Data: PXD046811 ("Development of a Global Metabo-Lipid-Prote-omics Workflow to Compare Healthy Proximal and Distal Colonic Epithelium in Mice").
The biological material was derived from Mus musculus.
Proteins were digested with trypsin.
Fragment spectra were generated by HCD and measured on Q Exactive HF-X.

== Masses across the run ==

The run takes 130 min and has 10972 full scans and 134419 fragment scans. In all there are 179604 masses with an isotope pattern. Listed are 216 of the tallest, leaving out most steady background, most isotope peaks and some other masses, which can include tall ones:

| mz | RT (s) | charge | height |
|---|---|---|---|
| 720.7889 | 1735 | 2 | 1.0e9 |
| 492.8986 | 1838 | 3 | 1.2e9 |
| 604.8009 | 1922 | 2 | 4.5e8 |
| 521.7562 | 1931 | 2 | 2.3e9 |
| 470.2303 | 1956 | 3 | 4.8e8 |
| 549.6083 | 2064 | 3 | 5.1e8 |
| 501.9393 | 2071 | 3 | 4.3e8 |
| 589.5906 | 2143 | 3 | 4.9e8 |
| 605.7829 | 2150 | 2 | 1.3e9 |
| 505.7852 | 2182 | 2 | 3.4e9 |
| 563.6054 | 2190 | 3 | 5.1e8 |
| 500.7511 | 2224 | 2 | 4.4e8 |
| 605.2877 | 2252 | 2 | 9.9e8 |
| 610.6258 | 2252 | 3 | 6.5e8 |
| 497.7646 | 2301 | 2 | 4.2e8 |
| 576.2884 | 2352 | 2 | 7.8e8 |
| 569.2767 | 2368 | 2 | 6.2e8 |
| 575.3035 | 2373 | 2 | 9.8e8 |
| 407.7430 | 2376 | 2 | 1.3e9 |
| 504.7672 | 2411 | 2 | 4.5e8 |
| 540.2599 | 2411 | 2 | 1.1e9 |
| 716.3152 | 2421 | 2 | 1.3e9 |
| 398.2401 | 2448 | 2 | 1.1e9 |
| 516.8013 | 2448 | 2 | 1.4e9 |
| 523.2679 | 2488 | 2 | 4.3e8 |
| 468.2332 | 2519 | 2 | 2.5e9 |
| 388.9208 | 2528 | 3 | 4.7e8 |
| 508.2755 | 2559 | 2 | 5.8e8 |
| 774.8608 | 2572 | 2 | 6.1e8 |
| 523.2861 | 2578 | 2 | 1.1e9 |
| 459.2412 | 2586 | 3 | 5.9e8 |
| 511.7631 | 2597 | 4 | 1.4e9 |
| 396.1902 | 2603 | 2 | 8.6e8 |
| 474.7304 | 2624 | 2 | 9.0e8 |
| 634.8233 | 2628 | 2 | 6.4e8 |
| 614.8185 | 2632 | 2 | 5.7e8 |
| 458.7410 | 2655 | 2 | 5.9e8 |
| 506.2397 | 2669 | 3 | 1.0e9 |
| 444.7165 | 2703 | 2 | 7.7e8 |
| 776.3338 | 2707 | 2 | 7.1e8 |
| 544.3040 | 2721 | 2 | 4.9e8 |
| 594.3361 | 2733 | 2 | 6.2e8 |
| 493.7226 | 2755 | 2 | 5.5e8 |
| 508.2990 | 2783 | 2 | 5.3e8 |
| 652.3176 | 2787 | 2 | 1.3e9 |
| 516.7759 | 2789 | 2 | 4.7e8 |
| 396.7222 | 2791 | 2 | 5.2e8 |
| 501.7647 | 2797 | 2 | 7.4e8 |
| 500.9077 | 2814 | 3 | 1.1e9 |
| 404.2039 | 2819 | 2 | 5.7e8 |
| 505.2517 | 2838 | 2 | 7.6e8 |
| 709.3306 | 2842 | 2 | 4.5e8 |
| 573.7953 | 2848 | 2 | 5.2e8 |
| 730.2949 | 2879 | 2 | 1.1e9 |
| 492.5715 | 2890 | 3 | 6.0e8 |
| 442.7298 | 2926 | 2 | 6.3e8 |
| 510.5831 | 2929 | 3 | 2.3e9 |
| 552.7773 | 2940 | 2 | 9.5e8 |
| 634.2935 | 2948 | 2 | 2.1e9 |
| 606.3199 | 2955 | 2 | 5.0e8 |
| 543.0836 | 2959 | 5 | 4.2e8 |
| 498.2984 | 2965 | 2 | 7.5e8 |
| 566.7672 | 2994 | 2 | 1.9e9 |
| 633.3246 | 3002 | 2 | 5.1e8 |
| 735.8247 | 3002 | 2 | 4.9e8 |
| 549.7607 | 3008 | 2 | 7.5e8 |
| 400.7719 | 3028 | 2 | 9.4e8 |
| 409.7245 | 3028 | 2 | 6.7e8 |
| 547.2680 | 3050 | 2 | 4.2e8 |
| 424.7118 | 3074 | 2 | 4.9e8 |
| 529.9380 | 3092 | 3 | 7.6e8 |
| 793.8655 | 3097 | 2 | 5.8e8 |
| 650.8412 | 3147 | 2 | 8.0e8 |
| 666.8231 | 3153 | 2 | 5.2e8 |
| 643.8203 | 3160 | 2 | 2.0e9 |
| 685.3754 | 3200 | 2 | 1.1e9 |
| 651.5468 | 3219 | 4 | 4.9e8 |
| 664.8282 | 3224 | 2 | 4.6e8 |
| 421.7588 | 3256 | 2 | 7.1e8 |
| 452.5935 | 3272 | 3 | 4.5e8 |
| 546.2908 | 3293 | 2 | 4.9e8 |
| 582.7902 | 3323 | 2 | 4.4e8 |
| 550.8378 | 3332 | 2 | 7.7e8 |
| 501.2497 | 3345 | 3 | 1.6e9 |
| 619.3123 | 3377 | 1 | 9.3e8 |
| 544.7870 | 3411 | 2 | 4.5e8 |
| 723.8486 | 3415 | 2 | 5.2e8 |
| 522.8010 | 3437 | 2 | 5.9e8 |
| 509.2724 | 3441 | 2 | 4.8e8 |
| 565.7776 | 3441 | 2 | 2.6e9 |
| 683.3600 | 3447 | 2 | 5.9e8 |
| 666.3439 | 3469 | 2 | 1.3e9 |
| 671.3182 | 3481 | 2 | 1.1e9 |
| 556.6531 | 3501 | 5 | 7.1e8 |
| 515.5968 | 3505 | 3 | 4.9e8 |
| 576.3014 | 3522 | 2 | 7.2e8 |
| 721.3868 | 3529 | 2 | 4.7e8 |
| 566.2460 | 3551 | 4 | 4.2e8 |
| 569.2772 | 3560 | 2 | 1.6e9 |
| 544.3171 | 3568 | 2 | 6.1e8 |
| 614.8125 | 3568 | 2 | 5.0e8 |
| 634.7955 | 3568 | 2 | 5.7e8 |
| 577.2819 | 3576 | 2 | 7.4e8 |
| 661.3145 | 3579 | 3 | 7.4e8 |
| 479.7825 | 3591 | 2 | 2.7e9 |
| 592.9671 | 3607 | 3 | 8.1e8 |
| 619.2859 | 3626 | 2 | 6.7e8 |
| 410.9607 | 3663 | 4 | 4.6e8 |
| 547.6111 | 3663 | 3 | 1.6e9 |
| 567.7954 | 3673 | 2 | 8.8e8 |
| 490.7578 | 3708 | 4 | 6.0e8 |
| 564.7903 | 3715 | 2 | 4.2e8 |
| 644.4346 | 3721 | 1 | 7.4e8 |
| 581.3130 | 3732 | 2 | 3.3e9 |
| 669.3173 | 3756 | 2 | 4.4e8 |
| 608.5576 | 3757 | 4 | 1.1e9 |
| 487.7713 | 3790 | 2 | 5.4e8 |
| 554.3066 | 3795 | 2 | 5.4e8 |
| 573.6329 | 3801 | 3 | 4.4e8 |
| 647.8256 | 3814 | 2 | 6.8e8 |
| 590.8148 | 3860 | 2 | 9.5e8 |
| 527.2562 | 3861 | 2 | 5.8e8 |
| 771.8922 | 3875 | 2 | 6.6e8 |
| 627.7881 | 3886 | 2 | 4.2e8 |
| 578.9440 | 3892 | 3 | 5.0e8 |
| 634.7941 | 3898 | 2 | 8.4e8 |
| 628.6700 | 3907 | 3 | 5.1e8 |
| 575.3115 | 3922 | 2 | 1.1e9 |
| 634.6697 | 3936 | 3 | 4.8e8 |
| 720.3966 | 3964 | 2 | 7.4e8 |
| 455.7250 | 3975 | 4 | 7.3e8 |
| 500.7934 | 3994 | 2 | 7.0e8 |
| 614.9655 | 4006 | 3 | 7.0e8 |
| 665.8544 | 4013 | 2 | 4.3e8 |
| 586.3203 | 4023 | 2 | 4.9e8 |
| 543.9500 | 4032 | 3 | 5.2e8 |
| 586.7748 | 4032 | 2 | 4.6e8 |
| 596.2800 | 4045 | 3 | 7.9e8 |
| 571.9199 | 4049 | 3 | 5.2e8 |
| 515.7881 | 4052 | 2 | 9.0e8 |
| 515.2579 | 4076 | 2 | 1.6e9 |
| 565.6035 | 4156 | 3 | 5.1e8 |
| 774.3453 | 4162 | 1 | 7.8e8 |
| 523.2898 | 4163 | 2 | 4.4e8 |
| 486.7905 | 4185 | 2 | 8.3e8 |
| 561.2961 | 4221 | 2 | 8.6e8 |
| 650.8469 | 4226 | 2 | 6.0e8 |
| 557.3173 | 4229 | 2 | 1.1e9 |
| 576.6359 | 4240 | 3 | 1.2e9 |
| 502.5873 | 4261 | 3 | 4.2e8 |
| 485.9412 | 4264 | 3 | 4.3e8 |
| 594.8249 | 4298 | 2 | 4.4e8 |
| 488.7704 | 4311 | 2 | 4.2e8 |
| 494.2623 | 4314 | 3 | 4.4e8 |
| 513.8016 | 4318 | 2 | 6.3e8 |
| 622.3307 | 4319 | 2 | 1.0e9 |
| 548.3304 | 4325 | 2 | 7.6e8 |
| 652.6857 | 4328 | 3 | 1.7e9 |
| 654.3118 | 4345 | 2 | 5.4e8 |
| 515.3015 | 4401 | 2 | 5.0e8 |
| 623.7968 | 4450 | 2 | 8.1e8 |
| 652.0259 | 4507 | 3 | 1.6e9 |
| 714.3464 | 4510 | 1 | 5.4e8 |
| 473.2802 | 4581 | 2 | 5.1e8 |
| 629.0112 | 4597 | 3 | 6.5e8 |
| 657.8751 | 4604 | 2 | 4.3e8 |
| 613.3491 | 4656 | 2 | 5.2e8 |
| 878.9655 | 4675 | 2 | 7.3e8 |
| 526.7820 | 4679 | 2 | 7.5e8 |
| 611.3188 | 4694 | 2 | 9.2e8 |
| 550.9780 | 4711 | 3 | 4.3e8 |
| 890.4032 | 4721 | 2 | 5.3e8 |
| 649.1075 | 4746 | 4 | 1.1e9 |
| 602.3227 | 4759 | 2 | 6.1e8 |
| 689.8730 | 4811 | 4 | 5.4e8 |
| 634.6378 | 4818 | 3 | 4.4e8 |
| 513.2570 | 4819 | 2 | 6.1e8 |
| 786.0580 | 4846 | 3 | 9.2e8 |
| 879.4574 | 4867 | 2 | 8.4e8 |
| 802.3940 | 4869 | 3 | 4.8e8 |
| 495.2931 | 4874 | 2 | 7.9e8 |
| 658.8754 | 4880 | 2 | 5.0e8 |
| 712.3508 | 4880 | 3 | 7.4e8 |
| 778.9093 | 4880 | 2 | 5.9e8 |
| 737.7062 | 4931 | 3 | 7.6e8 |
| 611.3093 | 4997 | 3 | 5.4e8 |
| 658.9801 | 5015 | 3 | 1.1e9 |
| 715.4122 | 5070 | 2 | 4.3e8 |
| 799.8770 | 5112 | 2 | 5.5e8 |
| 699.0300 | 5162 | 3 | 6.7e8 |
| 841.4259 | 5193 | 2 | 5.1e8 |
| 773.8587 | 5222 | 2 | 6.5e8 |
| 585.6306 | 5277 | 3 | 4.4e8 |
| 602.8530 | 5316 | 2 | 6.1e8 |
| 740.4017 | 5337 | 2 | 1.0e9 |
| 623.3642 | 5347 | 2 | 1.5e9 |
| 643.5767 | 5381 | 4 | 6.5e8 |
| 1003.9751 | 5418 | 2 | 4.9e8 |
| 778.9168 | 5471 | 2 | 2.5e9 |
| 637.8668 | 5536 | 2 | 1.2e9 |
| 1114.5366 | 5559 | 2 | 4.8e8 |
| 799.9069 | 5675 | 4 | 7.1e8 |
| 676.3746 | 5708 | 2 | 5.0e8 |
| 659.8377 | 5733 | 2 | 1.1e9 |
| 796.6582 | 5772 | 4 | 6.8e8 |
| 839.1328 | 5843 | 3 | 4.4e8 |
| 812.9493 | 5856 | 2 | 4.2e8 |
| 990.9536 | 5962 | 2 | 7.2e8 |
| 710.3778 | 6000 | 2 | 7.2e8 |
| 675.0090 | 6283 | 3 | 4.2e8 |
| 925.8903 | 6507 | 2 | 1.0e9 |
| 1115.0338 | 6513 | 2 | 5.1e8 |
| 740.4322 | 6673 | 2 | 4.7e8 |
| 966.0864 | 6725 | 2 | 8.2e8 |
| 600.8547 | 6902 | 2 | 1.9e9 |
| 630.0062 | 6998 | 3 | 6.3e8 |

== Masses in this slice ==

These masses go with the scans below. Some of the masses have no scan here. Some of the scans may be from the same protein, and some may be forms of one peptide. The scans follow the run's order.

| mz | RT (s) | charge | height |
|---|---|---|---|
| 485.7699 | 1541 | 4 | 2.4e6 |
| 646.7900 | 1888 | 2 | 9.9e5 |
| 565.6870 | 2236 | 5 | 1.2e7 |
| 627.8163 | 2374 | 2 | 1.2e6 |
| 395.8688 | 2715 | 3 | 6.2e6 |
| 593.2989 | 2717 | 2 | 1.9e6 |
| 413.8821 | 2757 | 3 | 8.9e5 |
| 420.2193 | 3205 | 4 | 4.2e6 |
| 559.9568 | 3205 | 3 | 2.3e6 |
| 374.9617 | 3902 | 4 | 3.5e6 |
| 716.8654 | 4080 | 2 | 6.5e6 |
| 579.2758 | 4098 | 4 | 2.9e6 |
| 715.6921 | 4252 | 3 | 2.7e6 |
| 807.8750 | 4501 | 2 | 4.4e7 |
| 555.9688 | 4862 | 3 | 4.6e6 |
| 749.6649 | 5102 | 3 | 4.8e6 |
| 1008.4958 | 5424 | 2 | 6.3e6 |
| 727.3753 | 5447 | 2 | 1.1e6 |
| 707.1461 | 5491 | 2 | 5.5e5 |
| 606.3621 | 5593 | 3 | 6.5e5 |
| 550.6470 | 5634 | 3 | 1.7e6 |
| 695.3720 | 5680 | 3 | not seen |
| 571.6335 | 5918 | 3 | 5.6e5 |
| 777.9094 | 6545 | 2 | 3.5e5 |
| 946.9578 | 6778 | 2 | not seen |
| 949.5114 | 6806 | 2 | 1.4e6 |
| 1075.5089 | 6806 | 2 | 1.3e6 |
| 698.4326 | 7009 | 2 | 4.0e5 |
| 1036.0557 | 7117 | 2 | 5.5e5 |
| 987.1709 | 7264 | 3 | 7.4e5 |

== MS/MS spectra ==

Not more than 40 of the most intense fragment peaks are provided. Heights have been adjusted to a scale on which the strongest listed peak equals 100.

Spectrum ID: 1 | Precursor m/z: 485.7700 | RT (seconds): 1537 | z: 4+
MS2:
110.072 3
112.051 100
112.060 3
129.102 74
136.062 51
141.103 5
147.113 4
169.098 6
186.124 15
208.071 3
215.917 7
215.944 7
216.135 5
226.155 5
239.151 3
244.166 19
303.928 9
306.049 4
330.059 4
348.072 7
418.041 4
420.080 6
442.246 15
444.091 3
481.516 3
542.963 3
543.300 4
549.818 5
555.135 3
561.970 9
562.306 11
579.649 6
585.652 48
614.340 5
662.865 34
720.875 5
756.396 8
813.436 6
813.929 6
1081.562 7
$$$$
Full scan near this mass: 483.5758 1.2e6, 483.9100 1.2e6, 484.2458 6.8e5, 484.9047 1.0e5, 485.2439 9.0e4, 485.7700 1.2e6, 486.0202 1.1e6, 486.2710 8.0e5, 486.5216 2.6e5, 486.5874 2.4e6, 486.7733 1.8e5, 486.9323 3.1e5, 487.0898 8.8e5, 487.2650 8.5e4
Ions assigned:
mz,ion
147.113,y1+
244.166,y2+
549.818,y11++
614.340,y12++
662.865,y13++
442.246,y13+++
542.963,y16+++
561.970,y17+++
585.652,y18+++
186.124,b2+
813.436,b17++
129.102,y1-H2O+
226.155,y2-H2O+
169.098,b2-NH3+
239.151,b3-H2O+
481.516,prec-NH3++++
543.300,y16+++ M+1
562.306,y17+++ M+1
Sequences that fit:
1. GKAGSSKPEASRPLTTGAPK: 90%

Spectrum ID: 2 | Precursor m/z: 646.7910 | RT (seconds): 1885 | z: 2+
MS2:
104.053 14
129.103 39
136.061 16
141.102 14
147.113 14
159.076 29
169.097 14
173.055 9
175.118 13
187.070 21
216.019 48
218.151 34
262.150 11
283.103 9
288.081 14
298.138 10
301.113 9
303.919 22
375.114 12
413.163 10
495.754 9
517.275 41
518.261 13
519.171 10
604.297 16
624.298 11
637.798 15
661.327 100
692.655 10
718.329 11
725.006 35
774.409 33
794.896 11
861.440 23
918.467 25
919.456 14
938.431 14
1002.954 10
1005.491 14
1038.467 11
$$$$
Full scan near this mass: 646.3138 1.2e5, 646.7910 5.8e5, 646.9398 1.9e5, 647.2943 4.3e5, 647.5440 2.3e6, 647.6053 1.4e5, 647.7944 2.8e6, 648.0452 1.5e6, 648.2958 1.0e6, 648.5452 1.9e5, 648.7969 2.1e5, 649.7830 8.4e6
Ions assigned:
mz,ion
175.118,y1+
262.150,y2+
517.275,y5+
604.297,y6+
661.327,y7+
774.409,y8+
861.440,y9+
918.467,y10+
1005.491,y11+
173.055,b2+
288.081,b3+
375.114,b4+
519.171,b6+
159.076,SA internal
Sequences that fit:
1. DGDSGSLGSPSASR: 99%

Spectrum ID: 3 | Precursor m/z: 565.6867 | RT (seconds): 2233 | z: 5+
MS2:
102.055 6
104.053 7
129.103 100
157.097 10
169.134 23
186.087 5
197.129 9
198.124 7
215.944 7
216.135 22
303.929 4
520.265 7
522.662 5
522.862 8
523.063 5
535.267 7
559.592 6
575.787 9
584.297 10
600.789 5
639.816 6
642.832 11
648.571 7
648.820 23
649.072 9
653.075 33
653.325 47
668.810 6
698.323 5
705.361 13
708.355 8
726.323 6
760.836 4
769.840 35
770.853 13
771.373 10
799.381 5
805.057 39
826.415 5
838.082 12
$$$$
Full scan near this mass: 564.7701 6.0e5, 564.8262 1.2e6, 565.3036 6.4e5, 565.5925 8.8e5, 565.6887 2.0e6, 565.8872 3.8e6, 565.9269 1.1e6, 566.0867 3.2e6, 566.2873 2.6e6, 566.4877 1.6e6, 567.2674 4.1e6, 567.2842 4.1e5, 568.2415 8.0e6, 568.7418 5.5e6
Ions assigned:
mz,ion
698.323,y5+
826.415,y6+
520.265,y8++
584.297,y9++
648.820,y10++
705.361,y11++
771.373,y19+++
805.057,y20+++
838.082,y21+++
522.662,y22^5
216.135,b2+
157.097,b3++
642.832,b12++
708.355,b13++
575.787,y9-NH3++
639.816,y10-H2O++
198.124,b2-H2O+
102.055,immonium E
104.053,immonium M
522.862,y22^5 M+1
523.063,y22^5 M+2
Sequences that fit:
1. SKPVTSRPQSSEMLEQNVKEEHQR: 90%

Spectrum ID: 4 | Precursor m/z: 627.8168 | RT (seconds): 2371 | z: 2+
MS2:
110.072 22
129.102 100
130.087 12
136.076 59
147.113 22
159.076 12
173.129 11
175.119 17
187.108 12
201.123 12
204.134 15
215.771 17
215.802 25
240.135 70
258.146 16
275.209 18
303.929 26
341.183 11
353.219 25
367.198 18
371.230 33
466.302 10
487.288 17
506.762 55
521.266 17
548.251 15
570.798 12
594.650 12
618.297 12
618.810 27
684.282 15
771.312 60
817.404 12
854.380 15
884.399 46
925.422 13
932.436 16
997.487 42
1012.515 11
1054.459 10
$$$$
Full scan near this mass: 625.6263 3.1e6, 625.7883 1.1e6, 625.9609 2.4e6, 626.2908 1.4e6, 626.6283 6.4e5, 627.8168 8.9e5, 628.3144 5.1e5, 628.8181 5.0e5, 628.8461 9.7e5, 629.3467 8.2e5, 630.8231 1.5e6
Ions assigned:
mz,ion
147.113,y1+
204.134,y2+
367.198,y3+
684.282,y6+
771.312,y7+
884.399,y8+
997.487,y9+
258.146,b2+
371.230,b3+
129.102,y1-H2O+
130.087,y1-NH3+
187.108,y2-NH3+
240.135,b2-H2O+
353.219,b3-H2O+
466.302,b4-H2O+
618.810,prec-H2O++
173.129,LS-CO internal
201.123,LS internal
136.076,immonium Y
Sequences that fit:
1. EKILSSDDYGK: 99%

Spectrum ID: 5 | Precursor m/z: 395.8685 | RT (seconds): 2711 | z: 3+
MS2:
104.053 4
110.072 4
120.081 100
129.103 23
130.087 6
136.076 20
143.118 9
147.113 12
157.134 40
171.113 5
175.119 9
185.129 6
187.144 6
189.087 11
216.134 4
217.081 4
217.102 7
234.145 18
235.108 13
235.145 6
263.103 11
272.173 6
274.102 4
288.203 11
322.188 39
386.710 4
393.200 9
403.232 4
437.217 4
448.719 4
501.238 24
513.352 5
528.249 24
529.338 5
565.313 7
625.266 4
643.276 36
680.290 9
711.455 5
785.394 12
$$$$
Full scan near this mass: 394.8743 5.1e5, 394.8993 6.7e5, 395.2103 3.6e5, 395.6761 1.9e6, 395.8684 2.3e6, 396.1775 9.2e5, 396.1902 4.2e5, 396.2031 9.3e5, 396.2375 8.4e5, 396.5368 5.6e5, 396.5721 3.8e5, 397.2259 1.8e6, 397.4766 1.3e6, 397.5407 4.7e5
Ions assigned:
mz,ion
175.119,y1+
322.188,y2+
437.217,y3+
565.313,y4+
785.394,y6+
393.200,y6++
501.238,y8++
185.129,b2+
448.719,y7-H2O++
157.134,a2+
189.087,SE-CO internal
217.081,SE internal
235.108,DF-CO internal
263.103,DF internal
274.102,SEG internal
120.081,immonium F
136.076,immonium Y
Sequences that fit:
1. AISEGYKDFR: 99%

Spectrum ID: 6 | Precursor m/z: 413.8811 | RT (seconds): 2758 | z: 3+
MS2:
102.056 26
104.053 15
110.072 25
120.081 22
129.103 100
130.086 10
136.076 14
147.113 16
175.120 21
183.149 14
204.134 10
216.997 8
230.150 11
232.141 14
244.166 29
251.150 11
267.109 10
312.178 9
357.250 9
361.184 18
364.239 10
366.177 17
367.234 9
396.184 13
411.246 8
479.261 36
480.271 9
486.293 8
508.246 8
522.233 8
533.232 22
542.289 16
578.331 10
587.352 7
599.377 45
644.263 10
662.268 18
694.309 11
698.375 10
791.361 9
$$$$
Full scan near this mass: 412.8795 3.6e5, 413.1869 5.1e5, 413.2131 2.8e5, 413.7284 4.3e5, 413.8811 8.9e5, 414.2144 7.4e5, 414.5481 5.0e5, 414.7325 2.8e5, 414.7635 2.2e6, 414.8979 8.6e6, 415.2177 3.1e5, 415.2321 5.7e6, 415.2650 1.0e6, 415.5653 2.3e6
Ions assigned:
mz,ion
175.120,y1+
312.178,y2+
411.246,y3+
542.289,y4+
698.375,y6+
396.184,b4-H2O+
102.056,a1+
104.053,immonium M
110.072,immonium H
Sequences that fit:
1. ENLGQGVMVHR: 99%
Probably co-isolated: HIDLVEGDEGR (3+), giving y2+ 232.141, b2+ 251.150, y3+ 361.184, b3+ 366.177, b4+ 479.261, y5+ 533.232, b5+ 578.331

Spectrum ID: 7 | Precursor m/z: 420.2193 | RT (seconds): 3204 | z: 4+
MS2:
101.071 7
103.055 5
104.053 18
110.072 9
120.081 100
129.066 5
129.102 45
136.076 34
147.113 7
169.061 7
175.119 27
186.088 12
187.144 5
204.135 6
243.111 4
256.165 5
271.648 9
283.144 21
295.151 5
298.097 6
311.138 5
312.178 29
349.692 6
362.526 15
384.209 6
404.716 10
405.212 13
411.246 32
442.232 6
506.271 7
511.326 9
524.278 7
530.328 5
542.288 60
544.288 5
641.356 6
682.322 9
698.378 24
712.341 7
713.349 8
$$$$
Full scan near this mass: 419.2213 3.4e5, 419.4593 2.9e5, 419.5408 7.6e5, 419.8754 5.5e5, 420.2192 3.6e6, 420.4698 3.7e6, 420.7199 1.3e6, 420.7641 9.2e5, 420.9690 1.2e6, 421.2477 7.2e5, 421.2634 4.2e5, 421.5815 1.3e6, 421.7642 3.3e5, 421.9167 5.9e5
Relative to scan 6, this peptide measures about 438.23 Da heavier. Recurring here: that scan's y1+, y2+, y3+, y4+ and y6+.
Ions assigned:
mz,ion
175.119,y1+
312.178,y2+
411.246,y3+
542.288,y4+
271.648,y4++
641.356,y5+
698.378,y6+
349.692,y6++
442.232,y8++
311.138,b2+
682.322,b5+
524.278,y4-H2O+
405.212,y7-NH3++
283.144,a2+
186.088,GQ internal
243.111,GQG internal
101.071,immonium Q
104.053,immonium M
110.072,immonium H
120.081,immonium F
136.076,immonium Y
Sequences that fit:
1. FYKENLGQGVMVHR: 99%

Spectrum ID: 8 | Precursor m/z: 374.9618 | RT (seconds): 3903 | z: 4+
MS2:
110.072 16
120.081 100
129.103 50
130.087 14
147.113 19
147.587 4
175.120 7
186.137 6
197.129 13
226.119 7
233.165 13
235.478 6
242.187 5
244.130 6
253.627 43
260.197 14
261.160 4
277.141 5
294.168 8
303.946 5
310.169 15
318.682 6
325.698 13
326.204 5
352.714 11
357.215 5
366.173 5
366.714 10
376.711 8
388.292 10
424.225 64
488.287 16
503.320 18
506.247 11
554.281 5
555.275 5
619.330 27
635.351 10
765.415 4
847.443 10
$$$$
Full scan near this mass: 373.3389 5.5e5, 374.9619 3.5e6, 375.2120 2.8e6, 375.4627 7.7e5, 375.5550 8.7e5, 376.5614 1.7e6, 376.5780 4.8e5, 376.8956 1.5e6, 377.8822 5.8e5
Ions assigned:
mz,ion
147.113,y1+
260.197,y2+
388.292,y3+
503.320,y4+
325.698,y5++
765.415,y6+
294.168,b2+
147.587,b2++
506.247,b4+
253.627,b4++
619.330,b5+
310.169,b5++
366.714,b6++
847.443,b7+
424.225,b7++
555.275,b9++
129.103,y1-H2O+
130.087,y1-NH3+
242.187,y2-H2O+
186.137,y3-NH3++
277.141,b2-NH3+
244.130,DK internal
357.215,DKL internal
554.281,PDLID internal
110.072,immonium H
120.081,immonium F
Sequences that fit:
1. HRPDLIDFDKLK: 99%

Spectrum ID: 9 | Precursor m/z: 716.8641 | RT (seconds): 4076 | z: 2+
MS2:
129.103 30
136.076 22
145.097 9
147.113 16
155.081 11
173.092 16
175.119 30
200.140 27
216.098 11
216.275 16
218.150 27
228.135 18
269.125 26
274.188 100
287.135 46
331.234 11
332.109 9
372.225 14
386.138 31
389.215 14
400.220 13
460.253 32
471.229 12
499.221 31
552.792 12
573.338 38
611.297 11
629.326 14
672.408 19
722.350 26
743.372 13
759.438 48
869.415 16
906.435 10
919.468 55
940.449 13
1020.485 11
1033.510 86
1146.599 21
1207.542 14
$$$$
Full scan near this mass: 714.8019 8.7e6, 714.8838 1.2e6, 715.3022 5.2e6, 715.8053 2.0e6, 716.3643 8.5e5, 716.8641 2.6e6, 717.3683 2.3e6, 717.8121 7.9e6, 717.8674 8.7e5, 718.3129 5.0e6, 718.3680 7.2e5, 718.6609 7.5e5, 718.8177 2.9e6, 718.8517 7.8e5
Ions assigned:
mz,ion
175.119,y1+
274.188,y2+
389.215,y3+
460.253,y4+
573.338,y5+
672.408,y6+
759.438,y7+
919.468,y8+
1033.510,y9+
1146.599,y10+
173.092,b2+
287.135,b3+
400.220,b4+
155.081,b2-H2O+
269.125,b3-H2O+
145.097,a2+
372.225,a4+
200.140,NL-CO internal
216.098,TN internal
228.135,NL internal
Sequences that fit:
1. ATNLNC[Carbamidomethyl]SVIADVR: 99%

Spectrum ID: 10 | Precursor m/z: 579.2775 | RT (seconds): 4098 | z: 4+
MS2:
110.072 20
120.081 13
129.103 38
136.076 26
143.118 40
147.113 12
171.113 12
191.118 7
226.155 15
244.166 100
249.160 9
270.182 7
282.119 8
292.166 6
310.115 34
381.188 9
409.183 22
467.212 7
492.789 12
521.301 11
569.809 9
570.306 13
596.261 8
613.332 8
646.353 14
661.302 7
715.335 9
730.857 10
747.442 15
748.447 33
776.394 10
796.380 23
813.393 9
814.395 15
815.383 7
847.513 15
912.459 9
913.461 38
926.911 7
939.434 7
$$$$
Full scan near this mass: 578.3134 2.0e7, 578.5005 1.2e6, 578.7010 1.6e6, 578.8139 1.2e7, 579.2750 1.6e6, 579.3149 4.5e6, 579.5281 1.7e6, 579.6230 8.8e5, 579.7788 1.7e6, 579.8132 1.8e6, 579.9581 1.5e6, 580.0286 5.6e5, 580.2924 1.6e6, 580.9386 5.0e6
Ions assigned:
mz,ion
596.261,y5+
796.380,y7+
926.911,y15++
715.335,y17+++
171.113,b2+
143.118,a2+
110.072,immonium H
120.081,immonium F
136.076,immonium Y
Sequences that fit:
1. AVYKEFQQSNWHTVGC[Carbamidomethyl]GFR: 90%

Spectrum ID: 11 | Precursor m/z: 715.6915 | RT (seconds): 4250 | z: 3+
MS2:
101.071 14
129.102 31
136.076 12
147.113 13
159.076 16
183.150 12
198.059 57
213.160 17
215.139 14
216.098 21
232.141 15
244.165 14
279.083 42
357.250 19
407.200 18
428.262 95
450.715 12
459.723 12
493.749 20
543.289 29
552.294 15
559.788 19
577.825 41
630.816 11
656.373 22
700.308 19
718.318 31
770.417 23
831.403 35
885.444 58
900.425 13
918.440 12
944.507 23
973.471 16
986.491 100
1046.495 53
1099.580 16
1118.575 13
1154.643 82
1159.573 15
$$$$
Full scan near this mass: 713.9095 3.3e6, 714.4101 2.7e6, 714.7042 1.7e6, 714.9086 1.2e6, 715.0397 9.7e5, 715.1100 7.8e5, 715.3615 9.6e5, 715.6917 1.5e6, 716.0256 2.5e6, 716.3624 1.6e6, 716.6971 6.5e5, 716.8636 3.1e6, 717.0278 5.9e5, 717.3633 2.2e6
Ions assigned:
mz,ion
232.141,y2+
428.262,y4+
543.289,y5+
656.373,y6+
770.417,y7+
885.444,y8+
986.491,y9+
493.749,y9++
1099.580,y10+
973.471,y18++
718.318,b7+
831.403,b8+
918.440,b9+
459.723,b9++
1046.495,b10+
1159.573,b11+
630.816,b12++
700.308,b7-H2O+
407.200,b8-H2O++
900.425,b9-H2O+
450.715,b9-H2O++
215.139,TL internal
216.098,SQ internal
101.071,immonium Q
Sequences that fit:
1. KAC[Carbamidomethyl]ADATLSQITN[Deamidated]NIDPVGR: 95%

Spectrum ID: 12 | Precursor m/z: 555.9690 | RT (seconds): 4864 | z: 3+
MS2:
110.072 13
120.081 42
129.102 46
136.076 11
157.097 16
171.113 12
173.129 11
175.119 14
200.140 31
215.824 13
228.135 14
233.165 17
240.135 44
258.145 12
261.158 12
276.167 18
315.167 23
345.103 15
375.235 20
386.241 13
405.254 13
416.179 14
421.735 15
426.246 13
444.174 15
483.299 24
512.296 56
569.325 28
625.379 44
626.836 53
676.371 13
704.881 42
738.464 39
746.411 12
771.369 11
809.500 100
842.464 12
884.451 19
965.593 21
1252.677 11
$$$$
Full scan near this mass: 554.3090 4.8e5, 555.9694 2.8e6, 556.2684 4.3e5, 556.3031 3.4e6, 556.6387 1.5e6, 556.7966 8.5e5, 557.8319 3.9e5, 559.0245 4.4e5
Ions assigned:
mz,ion
175.119,y1+
276.167,y2+
375.235,y3+
512.296,y4+
625.379,y5+
738.464,y6+
809.500,y7+
405.254,y7++
965.593,y9+
483.299,y9++
569.325,y11++
1252.677,y12+
626.836,y12++
676.371,y13++
704.881,y14++
258.145,b3+
315.167,b4+
240.135,b3-H2O+
129.102,GV-CO internal
157.097,GV internal
171.113,LG internal
228.135,GVA internal
345.103,DGDG internal
110.072,immonium H
Sequences that fit:
1. GSLGVDGDGVALLHVTR: 99%

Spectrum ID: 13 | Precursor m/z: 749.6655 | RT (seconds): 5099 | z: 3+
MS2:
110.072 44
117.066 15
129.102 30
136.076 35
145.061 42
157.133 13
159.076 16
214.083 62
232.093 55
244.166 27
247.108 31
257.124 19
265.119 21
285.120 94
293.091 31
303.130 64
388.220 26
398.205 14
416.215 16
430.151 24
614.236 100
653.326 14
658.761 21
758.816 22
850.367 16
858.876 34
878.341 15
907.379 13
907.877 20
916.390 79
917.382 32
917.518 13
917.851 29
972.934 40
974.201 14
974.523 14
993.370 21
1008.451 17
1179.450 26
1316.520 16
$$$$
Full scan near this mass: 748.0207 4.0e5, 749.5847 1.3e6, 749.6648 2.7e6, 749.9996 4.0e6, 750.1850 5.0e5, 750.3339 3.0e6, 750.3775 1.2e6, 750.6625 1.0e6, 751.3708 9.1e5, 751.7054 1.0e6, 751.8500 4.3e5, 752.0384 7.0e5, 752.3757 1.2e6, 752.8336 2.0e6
Ions assigned:
mz,ion
293.091,y2+
430.151,y3+
614.236,y5+
878.341,y7+
993.370,y8+
1179.450,y9+
1316.520,y10+
658.761,y10++
758.816,y12++
858.876,y14++
916.390,y15++
972.934,y16++
1008.451,y17++
145.061,b2+
232.093,b3+
303.130,b4+
416.215,b5+
850.367,y14-NH3++
907.379,y15-H2O++
907.877,y15-NH3++
214.083,b3-H2O+
285.120,b4-H2O+
398.205,b5-H2O+
117.066,a2+
388.220,a5+
159.076,SA internal
247.108,TY-H2O internal
265.119,TY internal
110.072,immonium H
136.076,immonium Y
Sequences that fit:
1. SGSAIDSISLHWDTYPSHC[Carbamidomethyl]N: 99%

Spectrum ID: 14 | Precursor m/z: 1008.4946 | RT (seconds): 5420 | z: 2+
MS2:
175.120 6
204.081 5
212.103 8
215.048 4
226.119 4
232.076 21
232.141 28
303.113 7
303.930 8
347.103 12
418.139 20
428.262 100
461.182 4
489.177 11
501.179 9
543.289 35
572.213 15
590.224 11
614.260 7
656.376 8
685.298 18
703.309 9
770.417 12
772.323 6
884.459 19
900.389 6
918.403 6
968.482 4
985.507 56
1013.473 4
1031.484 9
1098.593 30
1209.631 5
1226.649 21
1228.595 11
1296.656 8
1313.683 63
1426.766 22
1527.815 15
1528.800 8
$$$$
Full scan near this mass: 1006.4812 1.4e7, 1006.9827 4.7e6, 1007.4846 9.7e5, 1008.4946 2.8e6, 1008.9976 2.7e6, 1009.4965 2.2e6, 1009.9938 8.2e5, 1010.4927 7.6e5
Relative to scan 11, this peptide measures about 129.08 Da lighter. Shared peaks include scan 11's y2+, y4+, y5+, y6+ and y7+.
Ions assigned:
mz,ion
175.120,y1+
232.141,y2+
428.262,y4+
543.289,y5+
656.376,y6+
770.417,y7+
884.459,y8+
985.507,y9+
1098.593,y10+
1226.649,y11+
1313.683,y12+
1426.766,y13+
1527.815,y14+
232.076,b2+
303.113,b3+
418.139,b4+
489.177,b5+
590.224,b6+
703.309,b7+
918.403,b9+
1031.484,b10+
968.482,y9-NH3+
1209.631,y11-NH3+
1296.656,y12-NH3+
572.213,b6-H2O+
685.298,b7-H2O+
900.389,b9-H2O+
1013.473,b10-H2O+
204.081,a2+
461.182,a5+
347.103,C[Carbamidomethyl]AD internal
Sequences that fit:
1. AC[Carbamidomethyl]ADATLSQITNNIDPVGR: 99%

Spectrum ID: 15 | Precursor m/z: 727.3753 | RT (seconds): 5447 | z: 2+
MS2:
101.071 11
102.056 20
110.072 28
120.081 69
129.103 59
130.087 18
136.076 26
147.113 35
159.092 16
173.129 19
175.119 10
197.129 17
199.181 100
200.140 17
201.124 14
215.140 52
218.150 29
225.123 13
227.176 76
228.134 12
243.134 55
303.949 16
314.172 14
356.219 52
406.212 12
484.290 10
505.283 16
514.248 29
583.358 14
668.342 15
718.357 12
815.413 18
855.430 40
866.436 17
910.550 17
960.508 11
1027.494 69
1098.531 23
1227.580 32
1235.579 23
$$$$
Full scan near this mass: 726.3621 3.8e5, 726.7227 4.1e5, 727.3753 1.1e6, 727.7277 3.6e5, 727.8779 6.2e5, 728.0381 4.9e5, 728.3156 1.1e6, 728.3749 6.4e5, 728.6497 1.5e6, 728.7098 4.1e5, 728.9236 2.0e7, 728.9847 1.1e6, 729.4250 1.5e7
Ions assigned:
mz,ion
147.113,y1+
406.212,y3+
505.283,y4+
668.342,y5+
815.413,y6+
1027.494,y8+
514.248,y8++
1098.531,y9+
1227.580,y10+
227.176,b2+
356.219,b3+
129.103,y1-H2O+
130.087,y1-NH3+
199.181,a2+
200.140,VQ-CO internal
215.140,LE-CO internal
225.123,LE-H2O internal
228.134,VQ internal
243.134,LE internal
314.172,LEA internal
101.071,immonium Q
102.056,immonium E
120.081,immonium F
136.076,immonium Y
Sequences that fit:
1. ILEAPDFYVQMK: 99%

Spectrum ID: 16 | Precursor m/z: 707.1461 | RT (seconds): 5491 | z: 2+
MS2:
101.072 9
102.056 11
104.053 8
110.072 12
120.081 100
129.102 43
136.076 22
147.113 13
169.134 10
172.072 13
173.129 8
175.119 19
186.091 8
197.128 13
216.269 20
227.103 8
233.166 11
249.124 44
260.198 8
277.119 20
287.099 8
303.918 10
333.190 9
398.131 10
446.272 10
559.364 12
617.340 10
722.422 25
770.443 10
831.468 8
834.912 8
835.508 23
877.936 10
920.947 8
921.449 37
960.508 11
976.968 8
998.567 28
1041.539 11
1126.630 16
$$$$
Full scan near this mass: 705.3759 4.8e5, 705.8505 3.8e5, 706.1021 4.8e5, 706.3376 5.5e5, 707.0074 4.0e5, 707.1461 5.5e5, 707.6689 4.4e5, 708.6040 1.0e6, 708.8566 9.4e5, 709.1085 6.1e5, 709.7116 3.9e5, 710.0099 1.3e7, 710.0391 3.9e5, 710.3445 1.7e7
Ions assigned: -
Sequences that fit: unidentified

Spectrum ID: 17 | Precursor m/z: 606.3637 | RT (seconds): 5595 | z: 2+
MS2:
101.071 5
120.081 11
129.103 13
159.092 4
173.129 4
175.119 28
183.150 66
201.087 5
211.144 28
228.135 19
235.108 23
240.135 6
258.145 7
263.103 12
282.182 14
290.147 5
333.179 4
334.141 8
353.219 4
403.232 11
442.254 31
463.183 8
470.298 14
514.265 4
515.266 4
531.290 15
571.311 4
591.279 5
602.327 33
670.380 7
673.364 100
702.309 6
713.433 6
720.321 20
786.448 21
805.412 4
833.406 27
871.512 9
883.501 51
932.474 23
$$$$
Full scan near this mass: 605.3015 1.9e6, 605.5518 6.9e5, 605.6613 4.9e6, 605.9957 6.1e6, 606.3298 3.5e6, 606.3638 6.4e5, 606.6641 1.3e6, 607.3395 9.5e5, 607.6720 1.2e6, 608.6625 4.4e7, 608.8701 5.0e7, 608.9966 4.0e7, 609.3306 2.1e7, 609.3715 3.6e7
Ions assigned: -
Sequences that fit: no peptide assigned
A peptide near this m/z would explain some peaks: DFAEKELVPIAAQLDR (3+), giving y1+ 175.119, b2+ 263.103, y2+ 290.147, b3+ 334.141, y3+ 403.232, b4+ 463.183, y4+ 531.290, b5+ 591.279, y5+ 602.327, y6+ 673.364, b6+ 720.321, y7+ 786.448, b7+ 833.406, y8+ 883.501, b8+ 932.474

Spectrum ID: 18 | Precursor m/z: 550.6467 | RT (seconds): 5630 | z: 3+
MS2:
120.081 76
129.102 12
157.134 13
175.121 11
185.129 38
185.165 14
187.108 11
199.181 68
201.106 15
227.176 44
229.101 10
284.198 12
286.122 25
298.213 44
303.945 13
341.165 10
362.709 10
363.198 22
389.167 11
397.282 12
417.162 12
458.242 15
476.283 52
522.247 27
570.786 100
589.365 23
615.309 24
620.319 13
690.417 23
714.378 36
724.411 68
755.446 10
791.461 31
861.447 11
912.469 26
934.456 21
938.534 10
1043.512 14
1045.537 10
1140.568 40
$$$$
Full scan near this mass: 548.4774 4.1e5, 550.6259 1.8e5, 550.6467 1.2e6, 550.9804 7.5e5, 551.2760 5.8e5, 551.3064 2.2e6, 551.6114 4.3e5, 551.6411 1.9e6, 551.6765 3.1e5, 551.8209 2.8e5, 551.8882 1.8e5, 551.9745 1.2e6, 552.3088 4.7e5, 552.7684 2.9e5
Ions assigned:
mz,ion
175.121,y1+
724.411,y6+
362.709,y6++
912.469,y8+
1043.512,y9+
1140.568,y10+
570.786,y10++
620.319,y11++
227.176,b2+
298.213,b3+
199.181,a2+
157.134,LA-CO internal
185.129,LA internal
201.106,PM-CO internal
229.101,PM internal
284.198,ALV internal
286.122,PMG internal
397.282,LALV internal
417.162,PMGM internal
Sequences that fit:
1. LLALVPMGMPHTITR: 99%
Probably co-isolated: KGTDVNVFTTILTSR (3+), giving y3+ 363.198, y4+ 476.283, y5+ 589.365, b6+ 615.309, y6+ 690.417, b7+ 714.378, y7+ 791.461, b8+ 861.447, y8+ 938.534

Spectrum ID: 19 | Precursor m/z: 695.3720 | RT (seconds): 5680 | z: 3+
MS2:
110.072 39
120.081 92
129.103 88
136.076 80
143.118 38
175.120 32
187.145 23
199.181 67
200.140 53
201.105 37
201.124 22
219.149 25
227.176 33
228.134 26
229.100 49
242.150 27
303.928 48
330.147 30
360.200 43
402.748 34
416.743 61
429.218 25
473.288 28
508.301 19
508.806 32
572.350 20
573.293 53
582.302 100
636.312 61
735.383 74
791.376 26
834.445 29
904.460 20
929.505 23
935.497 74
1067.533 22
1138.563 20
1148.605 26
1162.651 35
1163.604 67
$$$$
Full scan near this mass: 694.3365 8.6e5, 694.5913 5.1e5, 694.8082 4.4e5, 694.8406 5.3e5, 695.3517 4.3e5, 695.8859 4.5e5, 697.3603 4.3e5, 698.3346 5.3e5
Ions assigned:
mz,ion
791.376,y7+
904.460,y8+
1067.533,y9+
1138.563,y10+
508.301,b4+
360.200,b6++
416.743,b7++
473.288,b8++
508.806,b9++
129.103,y1-H2O+
1162.651,b10-NH3+
187.145,a2+
110.072,immonium H
136.076,immonium Y
Sequences that fit:
1. TLRHPNILAYIDGLETEK at M+1: 80%
2. none of these: 20%

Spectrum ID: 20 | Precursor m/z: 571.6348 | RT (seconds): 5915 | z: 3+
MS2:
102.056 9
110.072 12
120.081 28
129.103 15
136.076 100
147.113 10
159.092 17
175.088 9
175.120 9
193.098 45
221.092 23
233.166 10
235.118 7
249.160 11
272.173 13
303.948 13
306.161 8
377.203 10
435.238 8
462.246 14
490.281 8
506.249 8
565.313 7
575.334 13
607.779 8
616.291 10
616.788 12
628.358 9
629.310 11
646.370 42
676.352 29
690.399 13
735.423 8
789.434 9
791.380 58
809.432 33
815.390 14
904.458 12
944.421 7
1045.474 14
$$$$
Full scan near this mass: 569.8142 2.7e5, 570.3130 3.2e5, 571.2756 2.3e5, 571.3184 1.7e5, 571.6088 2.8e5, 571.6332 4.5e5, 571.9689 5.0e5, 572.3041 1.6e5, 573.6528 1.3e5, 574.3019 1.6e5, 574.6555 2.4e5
Ions assigned:
mz,ion
147.113,y1+
377.203,y3+
506.249,y4+
676.352,y6+
791.380,y7+
904.458,y8+
235.118,b2+
175.088,b3++
462.246,b4+
575.334,b5+
646.370,b6+
809.432,b7+
129.103,y1-H2O+
628.358,b6-H2O+
102.056,immonium E
110.072,immonium H
136.076,immonium Y
Sequences that fit:
1. HPNILAYIDGLETEK: 99%

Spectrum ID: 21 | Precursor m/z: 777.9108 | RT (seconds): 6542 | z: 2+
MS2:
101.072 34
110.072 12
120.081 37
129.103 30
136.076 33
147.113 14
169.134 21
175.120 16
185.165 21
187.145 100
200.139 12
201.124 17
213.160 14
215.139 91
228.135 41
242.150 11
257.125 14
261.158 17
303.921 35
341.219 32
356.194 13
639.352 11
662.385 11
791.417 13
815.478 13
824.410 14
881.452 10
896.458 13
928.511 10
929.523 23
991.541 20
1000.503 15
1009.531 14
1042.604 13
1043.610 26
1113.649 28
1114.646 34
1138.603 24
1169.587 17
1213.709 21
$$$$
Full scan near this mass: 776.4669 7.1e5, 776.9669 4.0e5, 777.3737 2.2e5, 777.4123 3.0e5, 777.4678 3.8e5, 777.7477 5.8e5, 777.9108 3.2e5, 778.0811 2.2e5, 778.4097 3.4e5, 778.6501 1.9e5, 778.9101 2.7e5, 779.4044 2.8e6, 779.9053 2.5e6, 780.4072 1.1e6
Ions assigned:
mz,ion
175.120,y1+
791.417,y6+
991.541,y8+
1138.603,y9+
120.081,immonium F
136.076,immonium Y
Sequences that fit:
1. YGPVFTVYLGPWR: 90%

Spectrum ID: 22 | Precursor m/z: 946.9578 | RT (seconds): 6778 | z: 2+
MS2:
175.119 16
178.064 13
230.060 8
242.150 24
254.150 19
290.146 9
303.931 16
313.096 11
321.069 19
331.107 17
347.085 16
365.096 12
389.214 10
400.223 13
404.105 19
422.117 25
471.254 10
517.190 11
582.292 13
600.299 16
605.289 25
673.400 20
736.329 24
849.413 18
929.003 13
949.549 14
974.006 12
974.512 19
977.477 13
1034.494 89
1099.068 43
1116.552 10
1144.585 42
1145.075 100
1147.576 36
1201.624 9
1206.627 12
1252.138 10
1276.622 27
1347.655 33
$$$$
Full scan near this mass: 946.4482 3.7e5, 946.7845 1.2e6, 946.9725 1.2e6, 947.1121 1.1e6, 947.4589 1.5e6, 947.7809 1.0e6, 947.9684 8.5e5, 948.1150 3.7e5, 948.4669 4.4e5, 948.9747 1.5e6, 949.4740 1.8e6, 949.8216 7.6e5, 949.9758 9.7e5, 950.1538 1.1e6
Ions assigned:
mz,ion
175.119,y1+
582.292,b5+
Sequences that fit:
1. AQERPSC[Carbamidomethyl]AVEPEHVQR: 60%
2. none of these: 40%

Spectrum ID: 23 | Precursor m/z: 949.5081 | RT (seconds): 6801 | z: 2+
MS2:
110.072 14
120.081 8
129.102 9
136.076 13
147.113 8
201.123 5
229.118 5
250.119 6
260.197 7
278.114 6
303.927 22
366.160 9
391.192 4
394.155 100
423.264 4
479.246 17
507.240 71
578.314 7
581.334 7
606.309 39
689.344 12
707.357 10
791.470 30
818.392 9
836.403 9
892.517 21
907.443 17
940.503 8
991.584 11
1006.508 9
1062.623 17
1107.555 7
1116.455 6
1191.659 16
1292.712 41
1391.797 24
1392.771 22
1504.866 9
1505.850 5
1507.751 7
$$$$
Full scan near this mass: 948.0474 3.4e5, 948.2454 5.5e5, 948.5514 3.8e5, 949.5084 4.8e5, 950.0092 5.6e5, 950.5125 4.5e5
Ions assigned:
mz,ion
147.113,y1+
260.197,y2+
423.264,y3+
581.334,y5+
791.470,y7+
892.517,y8+
991.584,y9+
1062.623,y10+
1191.659,y11+
1292.712,y12+
1391.797,y13+
1504.866,y14+
394.155,b3+
507.240,b4+
606.309,b5+
707.357,b6+
836.403,b7+
907.443,b8+
1006.508,b9+
1107.555,b10+
129.102,y1-H2O+
689.344,b6-H2O+
818.392,b7-H2O+
366.160,a3+
479.246,a4+
578.314,a5+
940.503,prec-H2O++
201.123,VT internal
110.072,immonium H
136.076,immonium Y
Sequences that fit:
1. C[Pyro-carbamidomethyl]LHIVTEAVTPLGTYLK: 70%
2. none of these: 30%

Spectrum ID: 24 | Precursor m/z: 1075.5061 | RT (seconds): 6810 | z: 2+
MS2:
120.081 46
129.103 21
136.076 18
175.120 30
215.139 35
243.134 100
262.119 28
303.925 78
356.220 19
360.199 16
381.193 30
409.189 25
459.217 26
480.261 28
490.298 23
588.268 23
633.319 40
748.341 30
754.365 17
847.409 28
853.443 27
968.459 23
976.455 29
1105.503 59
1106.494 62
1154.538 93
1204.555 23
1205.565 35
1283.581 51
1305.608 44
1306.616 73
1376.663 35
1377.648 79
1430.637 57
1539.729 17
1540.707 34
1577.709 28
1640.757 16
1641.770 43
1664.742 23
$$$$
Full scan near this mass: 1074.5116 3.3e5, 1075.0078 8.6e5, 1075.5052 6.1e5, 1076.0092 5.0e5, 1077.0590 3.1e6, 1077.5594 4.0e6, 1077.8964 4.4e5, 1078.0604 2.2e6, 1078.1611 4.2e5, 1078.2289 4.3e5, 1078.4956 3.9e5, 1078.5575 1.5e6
Ions assigned: -
Sequences that fit: no confident match
A peptide near this m/z would explain some peaks: IEIESFFEGEDFSETLTR (2+), giving y1+ 175.120, b2+ 243.134, b3+ 356.220, y4+ 490.298, y7+ 853.443, y10+ 1154.538, y11+ 1283.581, y12+ 1430.637, y13+ 1577.709, y14+ 1664.742

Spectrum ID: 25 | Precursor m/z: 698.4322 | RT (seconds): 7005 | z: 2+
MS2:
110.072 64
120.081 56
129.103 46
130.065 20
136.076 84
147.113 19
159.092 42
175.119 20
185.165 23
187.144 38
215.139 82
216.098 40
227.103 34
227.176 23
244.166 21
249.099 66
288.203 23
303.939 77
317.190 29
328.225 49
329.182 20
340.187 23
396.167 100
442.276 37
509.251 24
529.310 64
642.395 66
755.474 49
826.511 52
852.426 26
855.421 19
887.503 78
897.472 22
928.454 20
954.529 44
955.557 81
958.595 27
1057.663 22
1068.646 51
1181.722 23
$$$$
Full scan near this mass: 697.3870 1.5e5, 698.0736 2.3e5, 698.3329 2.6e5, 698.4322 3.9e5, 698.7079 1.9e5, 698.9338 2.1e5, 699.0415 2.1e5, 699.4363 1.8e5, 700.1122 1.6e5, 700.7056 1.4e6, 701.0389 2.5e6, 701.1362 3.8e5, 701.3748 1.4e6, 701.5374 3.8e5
Ions assigned:
mz,ion
175.119,y1+
288.203,y2+
442.276,y4+
529.310,y5+
642.395,y6+
755.474,y7+
826.511,y8+
955.557,y9+
1068.646,y10+
1181.722,y11+
215.139,b2+
328.225,b3+
187.144,a2+
Sequences that fit:
1. TLLLEALISPGLR: 99%

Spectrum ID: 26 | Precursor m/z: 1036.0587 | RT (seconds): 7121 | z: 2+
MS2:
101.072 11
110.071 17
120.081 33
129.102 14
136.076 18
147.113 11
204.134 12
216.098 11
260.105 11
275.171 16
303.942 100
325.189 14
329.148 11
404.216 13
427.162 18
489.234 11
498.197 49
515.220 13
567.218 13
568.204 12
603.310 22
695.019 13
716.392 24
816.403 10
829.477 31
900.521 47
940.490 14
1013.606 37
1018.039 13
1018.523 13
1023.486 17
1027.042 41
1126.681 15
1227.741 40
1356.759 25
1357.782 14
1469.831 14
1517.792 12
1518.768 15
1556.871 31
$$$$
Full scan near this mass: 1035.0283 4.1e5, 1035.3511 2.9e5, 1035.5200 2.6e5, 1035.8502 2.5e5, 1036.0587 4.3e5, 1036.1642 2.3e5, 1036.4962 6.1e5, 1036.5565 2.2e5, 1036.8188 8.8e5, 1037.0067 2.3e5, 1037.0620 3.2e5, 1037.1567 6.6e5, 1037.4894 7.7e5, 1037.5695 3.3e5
Ions assigned:
mz,ion
147.113,y1+
275.171,y3+
404.216,y4+
603.310,y6+
716.392,y7+
829.477,y8+
900.521,y9+
1013.606,y10+
1126.681,y11+
1227.741,y12+
1356.759,y13+
1556.871,y15+
216.098,b2+
515.220,b5+
129.102,y1-H2O+
427.162,b4-NH3+
498.197,b5-NH3+
101.072,a1+
1027.042,prec-H2O++
329.148,QAE internal
Sequences that fit:
1. QSNNASLETLLALLQAEGAK: 99%

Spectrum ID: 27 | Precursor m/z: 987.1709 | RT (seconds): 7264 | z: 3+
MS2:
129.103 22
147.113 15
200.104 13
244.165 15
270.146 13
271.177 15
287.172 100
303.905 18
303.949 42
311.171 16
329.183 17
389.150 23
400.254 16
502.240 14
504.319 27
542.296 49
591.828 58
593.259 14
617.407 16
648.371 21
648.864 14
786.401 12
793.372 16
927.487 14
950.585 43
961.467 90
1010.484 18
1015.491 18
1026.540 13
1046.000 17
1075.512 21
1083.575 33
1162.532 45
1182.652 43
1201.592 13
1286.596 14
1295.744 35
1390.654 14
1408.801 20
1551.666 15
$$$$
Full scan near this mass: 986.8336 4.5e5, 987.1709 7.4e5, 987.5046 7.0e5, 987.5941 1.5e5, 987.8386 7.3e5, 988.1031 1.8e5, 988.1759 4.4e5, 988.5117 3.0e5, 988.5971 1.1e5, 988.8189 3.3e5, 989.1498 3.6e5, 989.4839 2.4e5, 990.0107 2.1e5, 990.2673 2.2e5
Ions assigned:
mz,ion
147.113,y1+
593.259,y5+
793.372,y7+
961.467,y9+
1075.512,y10+
1162.532,y11+
1390.654,y13+
927.487,b9+
1026.540,b10+
1083.575,b11+
542.296,b11++
1182.652,b12+
591.828,b12++
1295.744,b13+
648.371,b13++
1408.801,b14+
129.103,y1-H2O+
389.150,IC[Carbamidomethyl]D internal
Sequences that fit:
1. LGRPSLSSEVGVIIC[Carbamidomethyl]DISNPASLDEMAK at M+1: 90%

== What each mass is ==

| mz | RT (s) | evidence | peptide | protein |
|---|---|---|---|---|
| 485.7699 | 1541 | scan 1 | GKAGSSKPEASRPLTTGAPK | Ndufv3 |
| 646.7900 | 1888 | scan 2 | DGDSGSLGSPSASR | Smpd3 |
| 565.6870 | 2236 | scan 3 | SKPVTSRPQSSEMLEQNVKEEHQR | Ndufv3 |
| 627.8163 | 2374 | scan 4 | EKILSSDDYGK | Sptbn1 |
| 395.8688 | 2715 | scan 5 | AISEGYKDFR | Cda |
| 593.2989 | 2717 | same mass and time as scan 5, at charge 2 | AISEGYKDFR | Cda |
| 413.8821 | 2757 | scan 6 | ENLGQGVMVHR | Ephx1 |
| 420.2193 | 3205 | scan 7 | FYKENLGQGVMVHR | Ephx1 |
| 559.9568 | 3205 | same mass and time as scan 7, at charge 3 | FYKENLGQGVMVHR | Ephx1 |
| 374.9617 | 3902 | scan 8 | HRPDLIDFDKLK | Sptbn1 (or a close relative) |
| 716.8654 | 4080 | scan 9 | ATNLNC[Carbamidomethyl]SVIADVR | Mrpl53 |
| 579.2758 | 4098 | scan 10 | AVYKEFQQSNWHTVGC[Carbamidomethyl]GFR | Mat2b |
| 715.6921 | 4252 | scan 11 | KAC[Carbamidomethyl]ADATLSQITN[Deamidated]NIDPVGR | Gnb1 |
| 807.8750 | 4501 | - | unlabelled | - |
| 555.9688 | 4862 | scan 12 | GSLGVDGDGVALLHVTR | Fam234a |
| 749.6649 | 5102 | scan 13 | SGSAIDSISLHWDTYPSHC[Carbamidomethyl]N | Zg16 |
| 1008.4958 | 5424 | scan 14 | AC[Carbamidomethyl]ADATLSQITNNIDPVGR | Gnb1 |
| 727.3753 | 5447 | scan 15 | ILEAPDFYVQMK | Ankrd13a |
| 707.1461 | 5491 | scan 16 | unlabelled | - |
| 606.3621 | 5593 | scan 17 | unlabelled | - |
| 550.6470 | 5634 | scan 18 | LLALVPMGMPHTITR | Cyp2s1 |
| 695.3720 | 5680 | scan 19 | TLRHPNILAYIDGLETEK at M+1 (uncertain) | Scyl1, if the peptide is right |
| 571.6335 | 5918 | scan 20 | HPNILAYIDGLETEK | Scyl1 |
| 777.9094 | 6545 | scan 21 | YGPVFTVYLGPWR | Cyp2s1 |
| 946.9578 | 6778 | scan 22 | AQERPSC[Carbamidomethyl]AVEPEHVQR (uncertain) | Cda, if the peptide is right |
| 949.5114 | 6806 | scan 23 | C[Pyro-carbamidomethyl]LHIVTEAVTPLGTYLK (uncertain) | Scyl1, if the peptide is right |
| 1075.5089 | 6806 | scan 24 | unlabelled | - |
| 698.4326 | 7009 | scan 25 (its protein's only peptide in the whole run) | TLLLEALISPGLR | Ghdc (rests on one peptide) |
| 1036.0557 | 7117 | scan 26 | QSNNASLETLLALLQAEGAK | Vps37b |
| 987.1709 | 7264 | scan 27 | LGRPSLSSEVGVIIC[Carbamidomethyl]DISNPASLDEMAK at M+1 | - |

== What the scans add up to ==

- Scans 1 and 3: 2 peptides of NADH:ubiquinone oxidoreductase core subunit V3 (Ndufv3, Q3U422). These scans cover residues 182-201 and 244-267 of its 468 residues.
- Scans 4 and 8: 2 peptides of Spectrin beta chain, non-erythrocytic 1 (Sptbn1, Q62261). These scans cover residues 215-226 and 658-668 of its 2363 residues. 1 of the peptides could also come from a close relative.
- Scans 6 and 7: 2 peptides of Epoxide hydrolase 1 (Ephx1, Q9D379). These scans cover residues 373-386 of its 455 residues.
- Scans 11 and 14: 2 peptides of Guanine nucleotide-binding protein G(I)/G(S)/G(T) subunit beta-1 (Gnb1, P62874). These scans cover residues 23-42 of its 340 residues.
- Scans 18 and 21: 2 peptides of Cytochrome P450 2S1 (Cyp2s1, Q9DBX6). These scans cover residues 65-77 and 364-378 of its 501 residues.